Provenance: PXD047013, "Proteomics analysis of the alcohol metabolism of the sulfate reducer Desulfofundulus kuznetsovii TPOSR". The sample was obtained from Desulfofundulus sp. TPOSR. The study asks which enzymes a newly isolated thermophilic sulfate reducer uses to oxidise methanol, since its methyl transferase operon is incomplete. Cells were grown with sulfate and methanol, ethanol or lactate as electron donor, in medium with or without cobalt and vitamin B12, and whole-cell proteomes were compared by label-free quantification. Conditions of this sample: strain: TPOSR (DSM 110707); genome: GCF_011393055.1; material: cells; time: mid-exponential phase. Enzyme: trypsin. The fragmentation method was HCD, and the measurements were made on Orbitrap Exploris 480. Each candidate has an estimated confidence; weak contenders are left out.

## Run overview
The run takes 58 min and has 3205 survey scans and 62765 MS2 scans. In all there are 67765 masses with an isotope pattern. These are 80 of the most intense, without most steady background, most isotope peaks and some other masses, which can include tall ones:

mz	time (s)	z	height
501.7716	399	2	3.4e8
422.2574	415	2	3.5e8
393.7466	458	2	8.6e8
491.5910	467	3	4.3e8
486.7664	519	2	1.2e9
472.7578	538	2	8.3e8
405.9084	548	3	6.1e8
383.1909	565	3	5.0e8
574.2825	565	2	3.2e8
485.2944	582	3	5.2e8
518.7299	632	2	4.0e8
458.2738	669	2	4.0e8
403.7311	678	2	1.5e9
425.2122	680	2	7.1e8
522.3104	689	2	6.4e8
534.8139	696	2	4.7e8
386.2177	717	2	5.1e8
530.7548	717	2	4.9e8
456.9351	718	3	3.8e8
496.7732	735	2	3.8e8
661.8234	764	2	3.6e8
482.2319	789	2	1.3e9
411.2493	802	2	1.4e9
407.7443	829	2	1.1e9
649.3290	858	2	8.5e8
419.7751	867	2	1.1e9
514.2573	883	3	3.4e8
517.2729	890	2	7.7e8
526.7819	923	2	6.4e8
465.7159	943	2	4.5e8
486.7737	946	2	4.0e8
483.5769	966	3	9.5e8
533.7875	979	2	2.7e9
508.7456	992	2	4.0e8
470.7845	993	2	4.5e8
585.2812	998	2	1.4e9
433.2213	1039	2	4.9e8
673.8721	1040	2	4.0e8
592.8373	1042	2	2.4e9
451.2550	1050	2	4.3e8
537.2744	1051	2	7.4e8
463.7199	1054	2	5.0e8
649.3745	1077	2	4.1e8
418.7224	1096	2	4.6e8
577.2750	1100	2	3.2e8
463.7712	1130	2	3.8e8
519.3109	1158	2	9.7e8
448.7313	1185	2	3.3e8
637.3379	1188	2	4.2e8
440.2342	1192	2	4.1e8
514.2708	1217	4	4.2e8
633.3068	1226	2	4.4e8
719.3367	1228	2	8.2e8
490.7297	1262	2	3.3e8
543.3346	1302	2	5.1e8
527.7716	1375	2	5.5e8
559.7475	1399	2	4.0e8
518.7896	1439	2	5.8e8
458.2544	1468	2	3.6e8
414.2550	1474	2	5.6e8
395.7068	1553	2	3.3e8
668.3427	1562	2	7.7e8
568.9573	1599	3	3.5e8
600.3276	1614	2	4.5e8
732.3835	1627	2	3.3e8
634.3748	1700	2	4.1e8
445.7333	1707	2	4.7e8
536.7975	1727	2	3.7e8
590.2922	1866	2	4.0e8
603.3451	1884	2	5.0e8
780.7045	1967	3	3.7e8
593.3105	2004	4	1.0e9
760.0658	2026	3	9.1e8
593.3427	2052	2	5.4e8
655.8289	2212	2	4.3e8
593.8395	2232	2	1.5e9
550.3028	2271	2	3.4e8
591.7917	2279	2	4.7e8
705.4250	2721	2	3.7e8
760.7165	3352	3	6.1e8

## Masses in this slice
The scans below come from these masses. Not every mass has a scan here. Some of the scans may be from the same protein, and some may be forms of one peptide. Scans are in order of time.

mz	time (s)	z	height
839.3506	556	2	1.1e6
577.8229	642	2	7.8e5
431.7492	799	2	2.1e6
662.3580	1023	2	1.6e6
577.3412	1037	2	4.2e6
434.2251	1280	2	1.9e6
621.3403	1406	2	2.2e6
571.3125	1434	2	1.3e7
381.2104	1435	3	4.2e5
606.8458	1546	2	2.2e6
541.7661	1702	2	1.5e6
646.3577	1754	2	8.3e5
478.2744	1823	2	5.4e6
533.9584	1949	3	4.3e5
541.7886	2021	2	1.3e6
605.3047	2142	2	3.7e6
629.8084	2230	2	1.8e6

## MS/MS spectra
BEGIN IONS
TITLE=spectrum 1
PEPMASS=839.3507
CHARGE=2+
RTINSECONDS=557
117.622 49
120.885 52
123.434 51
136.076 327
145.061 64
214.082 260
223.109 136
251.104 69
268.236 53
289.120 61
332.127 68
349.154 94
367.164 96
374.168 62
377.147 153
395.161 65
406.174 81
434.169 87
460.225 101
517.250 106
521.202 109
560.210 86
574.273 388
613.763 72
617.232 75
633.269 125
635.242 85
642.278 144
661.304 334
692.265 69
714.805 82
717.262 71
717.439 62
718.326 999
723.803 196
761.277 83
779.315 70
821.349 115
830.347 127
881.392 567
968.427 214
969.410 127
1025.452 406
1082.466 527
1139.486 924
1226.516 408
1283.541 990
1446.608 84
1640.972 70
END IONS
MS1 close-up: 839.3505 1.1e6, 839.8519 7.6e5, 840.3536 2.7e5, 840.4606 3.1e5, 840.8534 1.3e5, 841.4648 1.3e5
Identified fragments: 460.225 (y6) | 517.250 (y7 +G) | 574.273 (y8 +G) | 661.304 (y9 +S) | 718.326 (y10 +G) | 881.392 (y11 +Y) | 968.427 (y12 +S) | 1025.452 (y13 +G) | 1082.466 (y14 +G) | 1139.486 (y15 +G) | 1226.516 (y16 +S) | 613.763 (y16^2) | 1283.541 (y17 +G) | 642.278 (y17^2) | 1446.608 (y18 +Y) | 723.803 (y18^2) | 145.061 (b2 +GS) | 395.161 (b4 +SY) | 633.269 (y17-H2O^2) | 714.805 (y18-H2O^2) | 214.082 (b3-H2O) | 377.147 (b4-H2O) | 434.169 (b5-H2O) | 521.202 (b6-H2O) | 635.242 (b8-H2O) | 692.265 (b9-H2O) | 367.164 (a4) | 830.347 (precursor-H2O^2) | 223.109 (int SY-CO) | 251.104 (int SY) | 136.076 (immonium Y)
Call: GSSYGSGGGSYGSGGGGGGGR (confidence 0.99)
Source protein: Keratin, type II cytoskeletal 1 (KRT1, P04264, Homo sapiens) (or a close relative), a common contaminant

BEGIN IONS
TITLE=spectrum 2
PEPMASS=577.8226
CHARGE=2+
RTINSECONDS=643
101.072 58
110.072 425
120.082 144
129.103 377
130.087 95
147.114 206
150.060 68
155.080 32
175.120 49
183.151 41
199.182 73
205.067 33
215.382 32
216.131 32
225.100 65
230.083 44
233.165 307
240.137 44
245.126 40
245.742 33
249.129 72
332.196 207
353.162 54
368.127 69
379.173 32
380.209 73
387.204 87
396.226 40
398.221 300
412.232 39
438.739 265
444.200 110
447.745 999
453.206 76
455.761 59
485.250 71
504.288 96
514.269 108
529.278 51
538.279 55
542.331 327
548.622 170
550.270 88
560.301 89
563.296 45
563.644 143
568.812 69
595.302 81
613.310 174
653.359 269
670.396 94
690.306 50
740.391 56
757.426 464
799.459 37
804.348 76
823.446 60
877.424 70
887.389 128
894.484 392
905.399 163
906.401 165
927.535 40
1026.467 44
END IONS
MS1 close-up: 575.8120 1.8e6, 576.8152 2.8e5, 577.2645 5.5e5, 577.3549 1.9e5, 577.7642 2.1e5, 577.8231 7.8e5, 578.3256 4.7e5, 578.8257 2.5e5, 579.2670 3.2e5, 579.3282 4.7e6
Identified fragments: 147.114 (y1 +K) | 332.196 (y3 +GQ) | 542.331 (y5 +PI) | 670.396 (y6 +Q) | 757.426 (y7 +S) | 894.484 (y8 +H) | 447.745 (y8^2) | 504.288 (y9^2 +I) | 398.221 (b3 +FIH) | 485.250 (b4 +S) | 613.310 (b5 +Q) | 823.446 (b7 +PI) | 412.232 (b7^2) | 129.103 (y1-H2O) | 130.087 (y1-NH3) | 653.359 (y6-NH3) | 740.391 (y7-NH3) | 438.739 (y8-H2O^2) | 380.209 (b3-H2O) | 595.302 (b5-H2O) | 233.165 (a2) | 568.812 (precursor-H2O^2) | 225.100 (int HS) | 396.226 (int QPIG) | 101.072 (immonium Q) | 110.072 (immonium H) | 120.082 (immonium F)
Call: FIHSQPIGQK (confidence 0.99)
Source protein: DUF499 domain-containing protein (GFC01_12375, A0A6N7ISI3, Desulfofundulus thermobenzoicus)

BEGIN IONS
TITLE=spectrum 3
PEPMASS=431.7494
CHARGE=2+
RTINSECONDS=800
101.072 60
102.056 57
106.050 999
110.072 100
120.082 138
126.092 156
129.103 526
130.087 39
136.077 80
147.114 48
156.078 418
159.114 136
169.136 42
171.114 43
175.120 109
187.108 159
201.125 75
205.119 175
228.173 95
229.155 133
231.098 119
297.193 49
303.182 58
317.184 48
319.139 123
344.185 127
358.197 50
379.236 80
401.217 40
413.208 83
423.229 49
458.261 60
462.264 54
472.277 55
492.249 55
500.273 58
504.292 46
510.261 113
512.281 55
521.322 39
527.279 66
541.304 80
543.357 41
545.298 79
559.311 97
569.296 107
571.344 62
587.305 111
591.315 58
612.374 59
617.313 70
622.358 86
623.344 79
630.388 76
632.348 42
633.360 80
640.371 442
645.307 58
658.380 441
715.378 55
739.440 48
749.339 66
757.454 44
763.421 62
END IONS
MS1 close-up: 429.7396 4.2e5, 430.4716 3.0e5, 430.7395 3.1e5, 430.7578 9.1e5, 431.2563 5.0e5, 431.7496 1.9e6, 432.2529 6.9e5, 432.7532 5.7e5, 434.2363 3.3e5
Identified fragments: 106.050 (y1 +S) | 205.119 (y2 +V) | 763.421 (y7) | 228.173 (b2 +VK) | 458.261 (b4 +TE) | 571.344 (b5 +L) | 658.380 (b6 +S) | 757.454 (b7 +V) | 187.108 (y2-H2O) | 617.313 (y6-H2O) | 640.371 (b6-H2O) | 739.440 (b7-H2O) | 630.388 (a6) | 423.229 (precursor-NH3^2) | 344.185 (int TEL) | 472.277 (int KTEL) | 102.056 (immonium E)
Call: VKTELSVS (confidence 0.99)
Source protein: Aconitase (SAMN02745219_01632, A0A1M6G4Z4, Desulfofundulus thermosubterraneus)

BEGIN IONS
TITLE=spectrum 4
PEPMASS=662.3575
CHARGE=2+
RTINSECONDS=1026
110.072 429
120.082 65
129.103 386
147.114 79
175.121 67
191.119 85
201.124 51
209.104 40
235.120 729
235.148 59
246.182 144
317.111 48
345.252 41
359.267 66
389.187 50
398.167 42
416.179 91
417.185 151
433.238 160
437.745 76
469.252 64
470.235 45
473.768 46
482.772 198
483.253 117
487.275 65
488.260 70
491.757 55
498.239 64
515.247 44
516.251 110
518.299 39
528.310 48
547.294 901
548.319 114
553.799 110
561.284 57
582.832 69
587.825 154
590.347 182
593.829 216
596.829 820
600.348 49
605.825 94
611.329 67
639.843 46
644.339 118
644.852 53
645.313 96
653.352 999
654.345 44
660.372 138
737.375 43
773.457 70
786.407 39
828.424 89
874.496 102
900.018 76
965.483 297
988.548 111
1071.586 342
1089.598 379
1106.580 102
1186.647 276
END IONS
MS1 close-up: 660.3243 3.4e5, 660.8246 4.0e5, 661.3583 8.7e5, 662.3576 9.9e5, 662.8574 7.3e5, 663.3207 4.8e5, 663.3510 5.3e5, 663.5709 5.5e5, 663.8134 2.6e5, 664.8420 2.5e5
Identified fragments: 175.121 (y1 +R) | 660.372 (y6) | 773.457 (y7 +L) | 988.548 (y9 +NT) | 1089.598 (y10 +T) | 1186.647 (y11 +P) | 593.829 (y11^2) | 235.120 (b2 +HP) | 1071.586 (y10-H2O) | 653.352 (precursor-H2O^2) | 110.072 (immonium H)
Call: HPTNTLGEVISR (confidence 0.99)
Source protein: 2,3-bisphosphoglycerate-independent phosphoglycerate mutase (gpmI, A0A1M6C4R3, Desulfofundulus thermosubterraneus)

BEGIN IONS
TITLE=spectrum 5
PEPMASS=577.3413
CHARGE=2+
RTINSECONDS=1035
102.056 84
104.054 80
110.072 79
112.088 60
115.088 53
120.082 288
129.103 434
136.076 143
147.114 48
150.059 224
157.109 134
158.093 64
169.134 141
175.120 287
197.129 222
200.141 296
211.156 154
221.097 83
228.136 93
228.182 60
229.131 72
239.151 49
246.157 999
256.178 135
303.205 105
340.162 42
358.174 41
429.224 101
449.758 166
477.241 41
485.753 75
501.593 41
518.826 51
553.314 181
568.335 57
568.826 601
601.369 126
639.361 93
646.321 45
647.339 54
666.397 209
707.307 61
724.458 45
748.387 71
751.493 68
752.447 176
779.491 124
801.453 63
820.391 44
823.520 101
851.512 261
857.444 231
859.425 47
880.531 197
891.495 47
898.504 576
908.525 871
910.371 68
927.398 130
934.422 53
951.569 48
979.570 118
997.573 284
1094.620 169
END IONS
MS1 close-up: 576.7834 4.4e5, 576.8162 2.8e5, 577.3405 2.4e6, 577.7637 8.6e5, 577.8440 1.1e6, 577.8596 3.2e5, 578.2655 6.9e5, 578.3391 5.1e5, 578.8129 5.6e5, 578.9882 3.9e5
Identified fragments: 175.120 (y1 +R) | 246.157 (y2 +A) | 601.369 (y5 +LIE) | 801.453 (y7 +AE) | 898.504 (y8 +P) | 449.758 (y8^2) | 997.573 (y9 +V) | 256.178 (b2 +RV) | 553.314 (b5 +PAE) | 666.397 (b6 +L) | 908.525 (b8 +IE) | 979.570 (b9 +A) | 157.109 (y1-H2O) | 158.093 (y1-NH3) | 229.131 (y2-NH3) | 358.174 (y3-NH3) | 239.151 (b2-NH3) | 891.495 (b8-NH3) | 228.182 (a2) | 880.531 (a8) | 951.569 (a9) | 568.335 (precursor-H2O^2) | 568.826 (precursor-NH3^2) | 169.134 (int VP-CO) | 197.129 (int VP) | 102.056 (immonium E) | 112.088 (immonium R-NH3)
Call: RVPAELIEAR (confidence 0.99)
Source protein: DUF499 domain-containing protein (GFC01_12375, A0A6N7ISI3, Desulfofundulus thermobenzoicus)

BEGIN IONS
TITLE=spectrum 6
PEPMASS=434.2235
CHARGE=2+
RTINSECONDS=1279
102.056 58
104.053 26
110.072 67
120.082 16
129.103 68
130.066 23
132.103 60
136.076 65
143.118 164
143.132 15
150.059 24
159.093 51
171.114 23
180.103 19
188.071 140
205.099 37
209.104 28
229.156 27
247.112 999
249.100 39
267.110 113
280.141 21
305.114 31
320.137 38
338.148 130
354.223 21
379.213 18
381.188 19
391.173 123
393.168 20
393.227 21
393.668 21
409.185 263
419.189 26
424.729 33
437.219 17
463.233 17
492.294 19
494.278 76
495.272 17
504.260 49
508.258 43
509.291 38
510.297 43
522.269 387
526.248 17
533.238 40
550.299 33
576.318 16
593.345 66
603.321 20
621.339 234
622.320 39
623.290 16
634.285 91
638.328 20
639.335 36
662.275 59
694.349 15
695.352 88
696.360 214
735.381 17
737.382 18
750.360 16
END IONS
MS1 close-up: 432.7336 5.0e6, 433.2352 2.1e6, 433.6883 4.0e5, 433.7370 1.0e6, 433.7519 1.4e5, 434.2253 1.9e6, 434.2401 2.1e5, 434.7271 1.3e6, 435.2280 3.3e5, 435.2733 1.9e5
Identified fragments: 150.059 (y1 +M) | 247.112 (y2 +P) | 267.110 (b2 +EH) | 338.148 (b3 +A) | 409.185 (b4 +A) | 205.099 (b4^2) | 522.269 (b5 +L) | 621.339 (b6 +V) | 249.100 (b2-H2O) | 320.137 (b3-H2O) | 391.173 (b4-H2O) | 504.260 (b5-H2O) | 603.321 (b6-H2O) | 102.056 (a1) | 381.188 (a4) | 494.278 (a5) | 593.345 (a6) | 209.104 (int HA) | 280.141 (int HAA) | 393.227 (int HAAL) | 104.053 (immonium M) | 110.072 (immonium H)
Call: EHAALVPM (confidence 0.90)
Source protein: Aconitase (SAMN02745219_01632, A0A1M6G4Z4, Desulfofundulus thermosubterraneus)

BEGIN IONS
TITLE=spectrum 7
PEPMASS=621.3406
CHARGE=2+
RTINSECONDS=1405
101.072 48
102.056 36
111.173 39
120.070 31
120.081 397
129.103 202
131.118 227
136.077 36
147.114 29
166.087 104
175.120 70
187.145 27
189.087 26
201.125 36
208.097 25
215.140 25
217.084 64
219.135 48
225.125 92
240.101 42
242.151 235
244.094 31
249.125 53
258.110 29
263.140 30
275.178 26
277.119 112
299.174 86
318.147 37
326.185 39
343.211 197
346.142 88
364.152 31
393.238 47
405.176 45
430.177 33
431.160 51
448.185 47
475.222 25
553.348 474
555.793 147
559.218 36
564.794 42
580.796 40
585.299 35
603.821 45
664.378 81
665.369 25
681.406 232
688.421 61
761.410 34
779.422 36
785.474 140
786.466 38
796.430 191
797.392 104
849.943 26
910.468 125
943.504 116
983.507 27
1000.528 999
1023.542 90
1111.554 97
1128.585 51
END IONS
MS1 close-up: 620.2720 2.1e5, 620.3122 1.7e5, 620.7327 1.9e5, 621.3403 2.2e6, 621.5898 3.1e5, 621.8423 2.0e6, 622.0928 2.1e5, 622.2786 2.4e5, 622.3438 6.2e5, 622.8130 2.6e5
Identified fragments: 175.120 (y1 +R) | 343.211 (y3 +PA) | 553.348 (y5 +PL) | 681.406 (y6 +Q) | 796.430 (y7 +D) | 943.504 (y8 +F) | 1000.528 (y9 +G) | 1128.585 (y10 +Q) | 564.794 (y10^2) | 242.151 (b2 +IQ) | 299.174 (b3 +G) | 326.185 (y3-NH3) | 664.378 (y6-NH3) | 983.507 (y9-NH3) | 1111.554 (y10-NH3) | 555.793 (y10-H2O^2) | 225.125 (b2-NH3) | 244.094 (int DQ) | 448.185 (int QGFD) | 101.072 (immonium Q) | 120.081 (immonium F)
Call: IQGFDQPLPAR (confidence 0.99)
Source protein: Do/DeqQ family serine protease (SAMN02745219_03434, A0A1M6MHR5, Desulfofundulus thermosubterraneus)

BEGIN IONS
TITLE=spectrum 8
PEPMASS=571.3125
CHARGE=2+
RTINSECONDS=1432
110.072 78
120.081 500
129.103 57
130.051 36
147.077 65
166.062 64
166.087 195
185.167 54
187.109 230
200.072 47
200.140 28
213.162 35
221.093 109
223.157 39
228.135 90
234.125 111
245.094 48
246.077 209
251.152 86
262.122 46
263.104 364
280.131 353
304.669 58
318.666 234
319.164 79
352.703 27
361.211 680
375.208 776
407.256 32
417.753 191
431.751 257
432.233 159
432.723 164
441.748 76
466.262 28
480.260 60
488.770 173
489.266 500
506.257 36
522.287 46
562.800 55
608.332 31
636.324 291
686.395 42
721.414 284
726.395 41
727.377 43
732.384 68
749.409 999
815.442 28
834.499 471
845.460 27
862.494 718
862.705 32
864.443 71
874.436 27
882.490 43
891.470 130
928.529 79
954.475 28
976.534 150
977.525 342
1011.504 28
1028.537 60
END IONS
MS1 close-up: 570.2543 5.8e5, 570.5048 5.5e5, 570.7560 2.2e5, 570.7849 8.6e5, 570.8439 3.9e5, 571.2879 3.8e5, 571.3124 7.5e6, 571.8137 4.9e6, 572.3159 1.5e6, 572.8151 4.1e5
Identified fragments: 166.087 (y1 +F) | 280.131 (y2 +N) | 891.470 (y7) | 1028.537 (y8 +H) | 251.152 (b2 +IH) | 407.256 (b3 +R) | 522.287 (b4 +D) | 636.324 (b5 +N) | 318.666 (b5^2) | 749.409 (b6 +L) | 375.208 (b6^2) | 862.494 (b7 +I) | 431.751 (b7^2) | 976.534 (b8 +N) | 488.770 (b8^2) | 262.122 (y2-H2O) | 263.104 (y2-NH3) | 1011.504 (y8-NH3) | 506.257 (y8-NH3^2) | 732.384 (b6-NH3) | 845.460 (b7-NH3) | 480.260 (b8-NH3^2) | 223.157 (a2) | 608.332 (a5) | 721.414 (a6) | 834.499 (a7) | 562.800 (precursor-NH3^2) | 200.140 (int NL-CO) | 228.135 (int NL) | 110.072 (immonium H) | 120.081 (immonium F)
Call: IHRDNLINF (confidence 0.99)
Source protein: Aconitase (SAMN02745219_01632, A0A1M6G4Z4, Desulfofundulus thermosubterraneus)

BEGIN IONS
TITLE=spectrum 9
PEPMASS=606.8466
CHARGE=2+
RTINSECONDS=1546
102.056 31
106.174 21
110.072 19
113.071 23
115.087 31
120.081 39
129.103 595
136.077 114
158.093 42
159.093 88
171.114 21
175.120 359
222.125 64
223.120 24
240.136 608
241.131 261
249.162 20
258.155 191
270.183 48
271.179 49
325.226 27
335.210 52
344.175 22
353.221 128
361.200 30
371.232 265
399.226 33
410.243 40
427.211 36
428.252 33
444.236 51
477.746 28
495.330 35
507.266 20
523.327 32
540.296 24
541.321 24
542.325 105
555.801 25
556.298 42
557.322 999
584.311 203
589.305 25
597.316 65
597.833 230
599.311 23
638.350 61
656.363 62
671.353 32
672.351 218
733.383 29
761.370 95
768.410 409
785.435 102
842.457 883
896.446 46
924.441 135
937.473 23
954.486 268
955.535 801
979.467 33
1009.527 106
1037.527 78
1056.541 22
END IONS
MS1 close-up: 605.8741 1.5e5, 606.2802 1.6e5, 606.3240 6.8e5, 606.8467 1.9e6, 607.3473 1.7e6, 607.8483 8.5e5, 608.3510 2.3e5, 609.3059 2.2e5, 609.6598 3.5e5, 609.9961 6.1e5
Identified fragments: 175.120 (y1 +R) | 361.200 (y2 +W) | 557.322 (y4 +PV) | 672.351 (y5 +D) | 785.435 (y6 +L) | 842.457 (y7 +G) | 955.535 (y8 +I) | 542.325 (y9^2 +K) | 371.232 (b3 +EKI) | 428.252 (b4 +G) | 656.363 (b6 +LD) | 158.093 (y1-NH3) | 344.175 (y2-NH3) | 540.296 (y4-NH3) | 768.410 (y6-NH3) | 240.136 (b2-H2O) | 353.221 (b3-H2O) | 410.243 (b4-H2O) | 523.327 (b5-H2O) | 638.350 (b6-H2O) | 102.056 (a1) | 597.833 (precursor-H2O^2) | 171.114 (int IG) | 399.226 (int IGLD) | 159.093 (immonium W)
Call: EKIGLDPVWR (confidence 0.99)
Source protein: DUF499 domain-containing protein (GFC01_12375, A0A6N7ISI3, Desulfofundulus thermobenzoicus)

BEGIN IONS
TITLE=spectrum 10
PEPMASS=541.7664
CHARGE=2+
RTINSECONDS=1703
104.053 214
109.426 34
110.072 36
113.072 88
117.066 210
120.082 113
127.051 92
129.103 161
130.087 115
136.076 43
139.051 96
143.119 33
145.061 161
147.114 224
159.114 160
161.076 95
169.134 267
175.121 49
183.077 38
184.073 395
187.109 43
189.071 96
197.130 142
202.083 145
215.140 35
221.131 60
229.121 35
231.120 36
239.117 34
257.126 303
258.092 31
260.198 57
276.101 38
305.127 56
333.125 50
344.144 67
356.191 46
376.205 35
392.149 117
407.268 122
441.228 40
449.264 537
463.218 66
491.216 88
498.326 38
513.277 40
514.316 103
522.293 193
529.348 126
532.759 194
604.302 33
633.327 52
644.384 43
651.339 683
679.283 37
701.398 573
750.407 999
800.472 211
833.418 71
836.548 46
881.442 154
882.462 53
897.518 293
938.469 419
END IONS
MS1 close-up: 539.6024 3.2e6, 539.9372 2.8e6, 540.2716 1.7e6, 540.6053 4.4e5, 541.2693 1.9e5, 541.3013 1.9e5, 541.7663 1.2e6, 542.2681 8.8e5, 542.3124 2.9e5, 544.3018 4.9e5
Identified fragments: 147.114 (y1 +K) | 260.198 (y2 +I) | 407.268 (y3 +F) | 522.293 (y4 +D) | 651.339 (y5 +E) | 750.407 (y6 +V) | 881.442 (y7 +M) | 441.228 (y7^2) | 938.469 (y8 +G) | 145.061 (b2 +GS) | 202.083 (b3 +G) | 333.125 (b4 +M) | 129.103 (y1-H2O) | 130.087 (y1-NH3) | 633.327 (y5-H2O) | 127.051 (b2-H2O) | 184.073 (b3-H2O) | 117.066 (a2) | 305.127 (a4) | 532.759 (precursor-H2O^2) | 161.076 (int GM-CO) | 189.071 (int GM) | 229.121 (int VE) | 258.092 (int SGM-H2O) | 276.101 (int SGM) | 344.144 (int VED) | 392.149 (int EDF) | 491.216 (int VEDF) | 104.053 (immonium M) | 120.082 (immonium F)
Call: GSGMVEDFIK (confidence 0.99)
Source protein: DNA polymerase III subunit alpha (SAMN02745219_02804, A0A1M6K7D6, Desulfofundulus thermosubterraneus)

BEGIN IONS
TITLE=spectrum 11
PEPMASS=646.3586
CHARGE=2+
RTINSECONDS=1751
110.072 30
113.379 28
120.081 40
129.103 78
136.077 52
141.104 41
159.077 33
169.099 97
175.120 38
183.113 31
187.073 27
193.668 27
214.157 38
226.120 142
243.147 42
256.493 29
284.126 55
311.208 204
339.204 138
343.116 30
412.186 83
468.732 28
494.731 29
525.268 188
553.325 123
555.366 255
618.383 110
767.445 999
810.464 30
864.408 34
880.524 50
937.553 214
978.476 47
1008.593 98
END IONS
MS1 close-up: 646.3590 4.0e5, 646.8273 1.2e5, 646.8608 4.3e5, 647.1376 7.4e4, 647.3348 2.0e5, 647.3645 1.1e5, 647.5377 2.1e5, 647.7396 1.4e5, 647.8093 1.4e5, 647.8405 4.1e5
Identified fragments: 175.120 (y1 +R) | 555.366 (y5) | 767.445 (y7 +PD) | 880.524 (y8 +L) | 937.553 (y9 +G) | 1008.593 (y10 +A) | 553.325 (y11^2 +P) | 187.073 (b2 +AD) | 284.126 (b3 +P) | 412.186 (b5 +AG) | 525.268 (b6 +L) | 159.077 (a2) | 141.104 (int PA-CO) | 169.099 (int PA) | 226.120 (int PAG) | 339.204 (int PAGL)
Call: ADPAGLPDLPAVR (confidence 0.99)
Source protein: DUF499 domain-containing protein (GFC01_12375, A0A6N7ISI3, Desulfofundulus thermobenzoicus)

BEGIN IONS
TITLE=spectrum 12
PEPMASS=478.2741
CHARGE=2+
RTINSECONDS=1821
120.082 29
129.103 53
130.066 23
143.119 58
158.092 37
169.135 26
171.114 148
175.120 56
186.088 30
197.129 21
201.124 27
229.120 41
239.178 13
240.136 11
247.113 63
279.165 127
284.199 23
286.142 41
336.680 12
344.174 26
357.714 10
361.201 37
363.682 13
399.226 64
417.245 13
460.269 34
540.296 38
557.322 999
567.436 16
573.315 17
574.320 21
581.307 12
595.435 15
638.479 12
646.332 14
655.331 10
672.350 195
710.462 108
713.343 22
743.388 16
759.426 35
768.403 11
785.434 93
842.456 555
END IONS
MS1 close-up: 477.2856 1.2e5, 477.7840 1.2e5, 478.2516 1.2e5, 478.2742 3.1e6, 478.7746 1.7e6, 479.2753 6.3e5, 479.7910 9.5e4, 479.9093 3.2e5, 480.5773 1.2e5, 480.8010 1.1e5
Compared with scan 9, this peptide measures about 257.14 Da lighter. Recurring here: scan 9's y1, y2, y4, y5, y6 and y7. Moved by the same mass: that scan's b4 to 171.114 (b2 here), b6 to 399.226 (b4 here).
Identified fragments: 175.120 (y1 +R) | 361.201 (y2 +W) | 460.269 (y3 +V) | 557.322 (y4 +P) | 279.165 (y4^2) | 672.350 (y5 +D) | 336.680 (y5^2) | 785.434 (y6 +L) | 842.456 (y7 +G) | 171.114 (b2 +IG) | 284.199 (b3 +L) | 399.226 (b4 +D) | 158.092 (y1-NH3) | 344.174 (y2-NH3) | 540.296 (y4-NH3) | 768.403 (y6-NH3) | 143.119 (a2) | 169.135 (int PV-CO) | 197.129 (int PV) | 201.124 (int LD-CO) | 229.120 (int LD) | 286.142 (int GLD)
Call: IGLDPVWR (confidence 0.99)
Source protein: DUF499 domain-containing protein (GFC01_12375, A0A6N7ISI3, Desulfofundulus thermobenzoicus)

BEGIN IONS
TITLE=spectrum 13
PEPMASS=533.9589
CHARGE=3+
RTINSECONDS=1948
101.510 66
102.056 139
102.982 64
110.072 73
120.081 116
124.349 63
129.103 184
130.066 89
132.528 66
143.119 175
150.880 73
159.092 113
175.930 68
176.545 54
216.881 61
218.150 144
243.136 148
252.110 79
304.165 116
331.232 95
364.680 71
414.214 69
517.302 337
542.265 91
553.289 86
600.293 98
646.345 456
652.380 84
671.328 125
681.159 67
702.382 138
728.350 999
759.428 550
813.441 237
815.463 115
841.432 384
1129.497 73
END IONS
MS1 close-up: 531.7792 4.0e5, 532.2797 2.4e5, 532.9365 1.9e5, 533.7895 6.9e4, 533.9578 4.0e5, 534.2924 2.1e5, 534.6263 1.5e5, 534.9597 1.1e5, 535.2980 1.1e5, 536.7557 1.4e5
Identified fragments: 218.150 (y2 +AK) | 331.232 (y3 +L) | 517.302 (y5 +GE) | 646.345 (y6 +E) | 759.428 (y7 +L) | 414.214 (b3 +RQE) | 600.293 (b4 +W) | 671.328 (b5 +A) | 728.350 (b6 +G) | 364.680 (b6^2) | 841.432 (b7 +I) | 129.103 (y1-H2O) | 813.441 (a7) | 243.136 (int LE) | 102.056 (immonium E) | 159.092 (immonium W)
Call: RQEWAGILEGELAK (confidence 0.99)
Source protein: DUF499 domain-containing protein (GFC01_12375, A0A6N7ISI3, Desulfofundulus thermobenzoicus)

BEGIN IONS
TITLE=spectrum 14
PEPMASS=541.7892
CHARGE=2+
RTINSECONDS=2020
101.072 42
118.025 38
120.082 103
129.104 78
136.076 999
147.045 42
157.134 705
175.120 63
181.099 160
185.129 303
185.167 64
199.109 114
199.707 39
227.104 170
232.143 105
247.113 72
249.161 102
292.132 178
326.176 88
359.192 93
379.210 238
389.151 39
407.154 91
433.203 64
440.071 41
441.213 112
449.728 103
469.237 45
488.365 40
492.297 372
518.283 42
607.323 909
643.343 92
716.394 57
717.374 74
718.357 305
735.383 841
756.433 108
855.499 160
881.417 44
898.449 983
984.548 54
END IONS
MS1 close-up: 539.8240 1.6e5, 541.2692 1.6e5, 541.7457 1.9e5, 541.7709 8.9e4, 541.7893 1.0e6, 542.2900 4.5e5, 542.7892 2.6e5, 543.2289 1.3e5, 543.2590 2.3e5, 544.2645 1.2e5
Identified fragments: 175.120 (y1 +R) | 232.143 (y2 +G) | 379.210 (y3 +F) | 492.297 (y4 +I) | 607.323 (y5 +D) | 735.383 (y6 +Q) | 898.449 (y7 +Y) | 449.728 (y7^2) | 185.129 (b2 +AL) | 717.374 (y6-H2O) | 718.357 (y6-NH3) | 359.192 (y6-H2O^2) | 881.417 (y7-NH3) | 441.213 (y7-NH3^2) | 157.134 (a2) | 292.132 (int YQ) | 101.072 (immonium Q) | 120.082 (immonium F) | 136.076 (immonium Y)
Call: ALYQDIFGR (confidence 0.99)
Source protein: DNA polymerase III subunit alpha (SAMN02745219_02804, A0A1M6K7D6, Desulfofundulus thermosubterraneus)

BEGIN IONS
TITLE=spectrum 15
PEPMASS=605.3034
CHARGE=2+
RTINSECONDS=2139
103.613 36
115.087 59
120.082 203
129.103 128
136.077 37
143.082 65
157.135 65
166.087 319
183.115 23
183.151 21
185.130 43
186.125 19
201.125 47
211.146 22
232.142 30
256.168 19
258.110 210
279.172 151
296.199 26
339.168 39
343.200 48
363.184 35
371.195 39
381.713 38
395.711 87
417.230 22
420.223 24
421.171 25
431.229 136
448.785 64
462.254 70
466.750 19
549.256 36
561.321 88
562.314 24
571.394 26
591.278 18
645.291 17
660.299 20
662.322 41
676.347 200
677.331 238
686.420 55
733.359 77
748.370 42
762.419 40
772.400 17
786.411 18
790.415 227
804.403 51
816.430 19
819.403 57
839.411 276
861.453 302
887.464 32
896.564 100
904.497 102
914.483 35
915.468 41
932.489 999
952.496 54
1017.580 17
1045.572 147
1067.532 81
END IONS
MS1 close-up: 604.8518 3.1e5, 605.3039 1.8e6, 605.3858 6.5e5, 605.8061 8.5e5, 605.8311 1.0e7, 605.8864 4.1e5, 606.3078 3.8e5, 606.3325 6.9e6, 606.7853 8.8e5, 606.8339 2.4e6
Identified fragments: 232.142 (y2 +GR) | 363.184 (y3 +M) | 462.254 (y4 +V) | 561.321 (y5 +V) | 676.347 (y6 +D) | 839.411 (y7 +Y) | 952.496 (y8 +L) | 1067.532 (y9 +D) | 143.082 (b2 +AA) | 258.110 (b3 +D) | 371.195 (b4 +L) | 115.087 (a2) | 343.200 (a4) | 136.077 (immonium Y)
Call: AADLYDVVMGR (confidence 0.99)
Source protein: DUF499 domain-containing protein (GFC01_12375, A0A6N7ISI3, Desulfofundulus thermobenzoicus)

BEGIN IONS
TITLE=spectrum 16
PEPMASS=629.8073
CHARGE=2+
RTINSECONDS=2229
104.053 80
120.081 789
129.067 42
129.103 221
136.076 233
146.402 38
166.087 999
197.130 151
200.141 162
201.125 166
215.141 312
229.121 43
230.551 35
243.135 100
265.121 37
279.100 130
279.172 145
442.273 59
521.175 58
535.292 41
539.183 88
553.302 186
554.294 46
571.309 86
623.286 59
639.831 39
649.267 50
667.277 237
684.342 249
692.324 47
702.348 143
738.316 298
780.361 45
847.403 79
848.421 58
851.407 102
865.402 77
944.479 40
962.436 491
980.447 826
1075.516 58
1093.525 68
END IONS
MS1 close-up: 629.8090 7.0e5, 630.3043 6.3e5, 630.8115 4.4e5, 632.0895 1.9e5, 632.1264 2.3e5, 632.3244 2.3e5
Identified fragments: 166.087 (y1 +F) | 279.172 (y2 +I) | 243.135 (b2 +EI) | 442.273 (b4 +AK) | 571.309 (b5 +E) | 702.348 (b6 +M) | 865.402 (b7 +Y) | 980.447 (b8 +D) | 1093.525 (b9 +I) | 553.302 (b5-H2O) | 684.342 (b6-H2O) | 847.403 (b7-H2O) | 962.436 (b8-H2O) | 1075.516 (b9-H2O) | 215.141 (a2) | 200.141 (int AK) | 201.125 (int DI-CO) | 229.121 (int DI) | 279.100 (int YD) | 539.183 (int EMYD) | 104.053 (immonium M) | 120.081 (immonium F) | 136.076 (immonium Y)
Call: EIAKEMYDIF (confidence 0.99)
Source protein: DUF499 domain-containing protein (GFC01_12375, A0A6N7ISI3, Desulfofundulus thermobenzoicus)

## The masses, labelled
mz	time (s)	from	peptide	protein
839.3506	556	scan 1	GSSYGSGGGSYGSGGGGGGGR	KRT1 of Homo sapiens (or a close relative), a contaminant
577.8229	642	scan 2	FIHSQPIGQK	DUF499 domain-containing protein (A0A6N7ISI3)
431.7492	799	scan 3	VKTELSVS	Aconitase (A0A1M6G4Z4)
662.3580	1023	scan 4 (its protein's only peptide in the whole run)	HPTNTLGEVISR	gpmI (rests on one peptide)
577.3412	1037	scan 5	RVPAELIEAR	DUF499 domain-containing protein (A0A6N7ISI3)
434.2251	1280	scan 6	EHAALVPM	Aconitase (A0A1M6G4Z4)
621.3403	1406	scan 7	IQGFDQPLPAR	Do/DeqQ family serine protease (A0A1M6MHR5)
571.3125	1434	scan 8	IHRDNLINF	Aconitase (A0A1M6G4Z4)
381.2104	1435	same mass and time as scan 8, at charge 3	IHRDNLINF	Aconitase (A0A1M6G4Z4)
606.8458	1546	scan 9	EKIGLDPVWR	DUF499 domain-containing protein (A0A6N7ISI3)
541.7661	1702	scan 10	GSGMVEDFIK	DNA polymerase III subunit alpha (A0A1M6K7D6)
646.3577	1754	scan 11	ADPAGLPDLPAVR	DUF499 domain-containing protein (A0A6N7ISI3)
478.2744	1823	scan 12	IGLDPVWR	DUF499 domain-containing protein (A0A6N7ISI3)
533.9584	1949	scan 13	RQEWAGILEGELAK	DUF499 domain-containing protein (A0A6N7ISI3)
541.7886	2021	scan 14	ALYQDIFGR	DNA polymerase III subunit alpha (A0A1M6K7D6)
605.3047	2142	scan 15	AADLYDVVMGR	DUF499 domain-containing protein (A0A6N7ISI3)
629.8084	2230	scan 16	EIAKEMYDIF	DUF499 domain-containing protein (A0A6N7ISI3)

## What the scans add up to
- Scans 2, 5, 9, 11, 12, 13, 15 and 16: 8 peptides of DUF499 domain-containing protein (GFC01_12375, A0A6N7ISI3, Desulfofundulus thermobenzoicus). These scans cover residues 30-40, 103-115, 221-230, 270-279, 428-441, 465-474 and 548-557 of its 1104 residues.
- Scans 3, 6 and 8: 3 peptides of Aconitase (SAMN02745219_01632, A0A1M6G4Z4, Desulfofundulus thermosubterraneus). These scans cover residues 54-61, 536-543 and 558-566 of its 640 residues.
- Scans 10 and 14: 2 peptides of DNA polymerase III subunit alpha (SAMN02745219_02804, A0A1M6K7D6, Desulfofundulus thermosubterraneus). These scans cover residues 158-166 and 633-642 of its 1132 residues.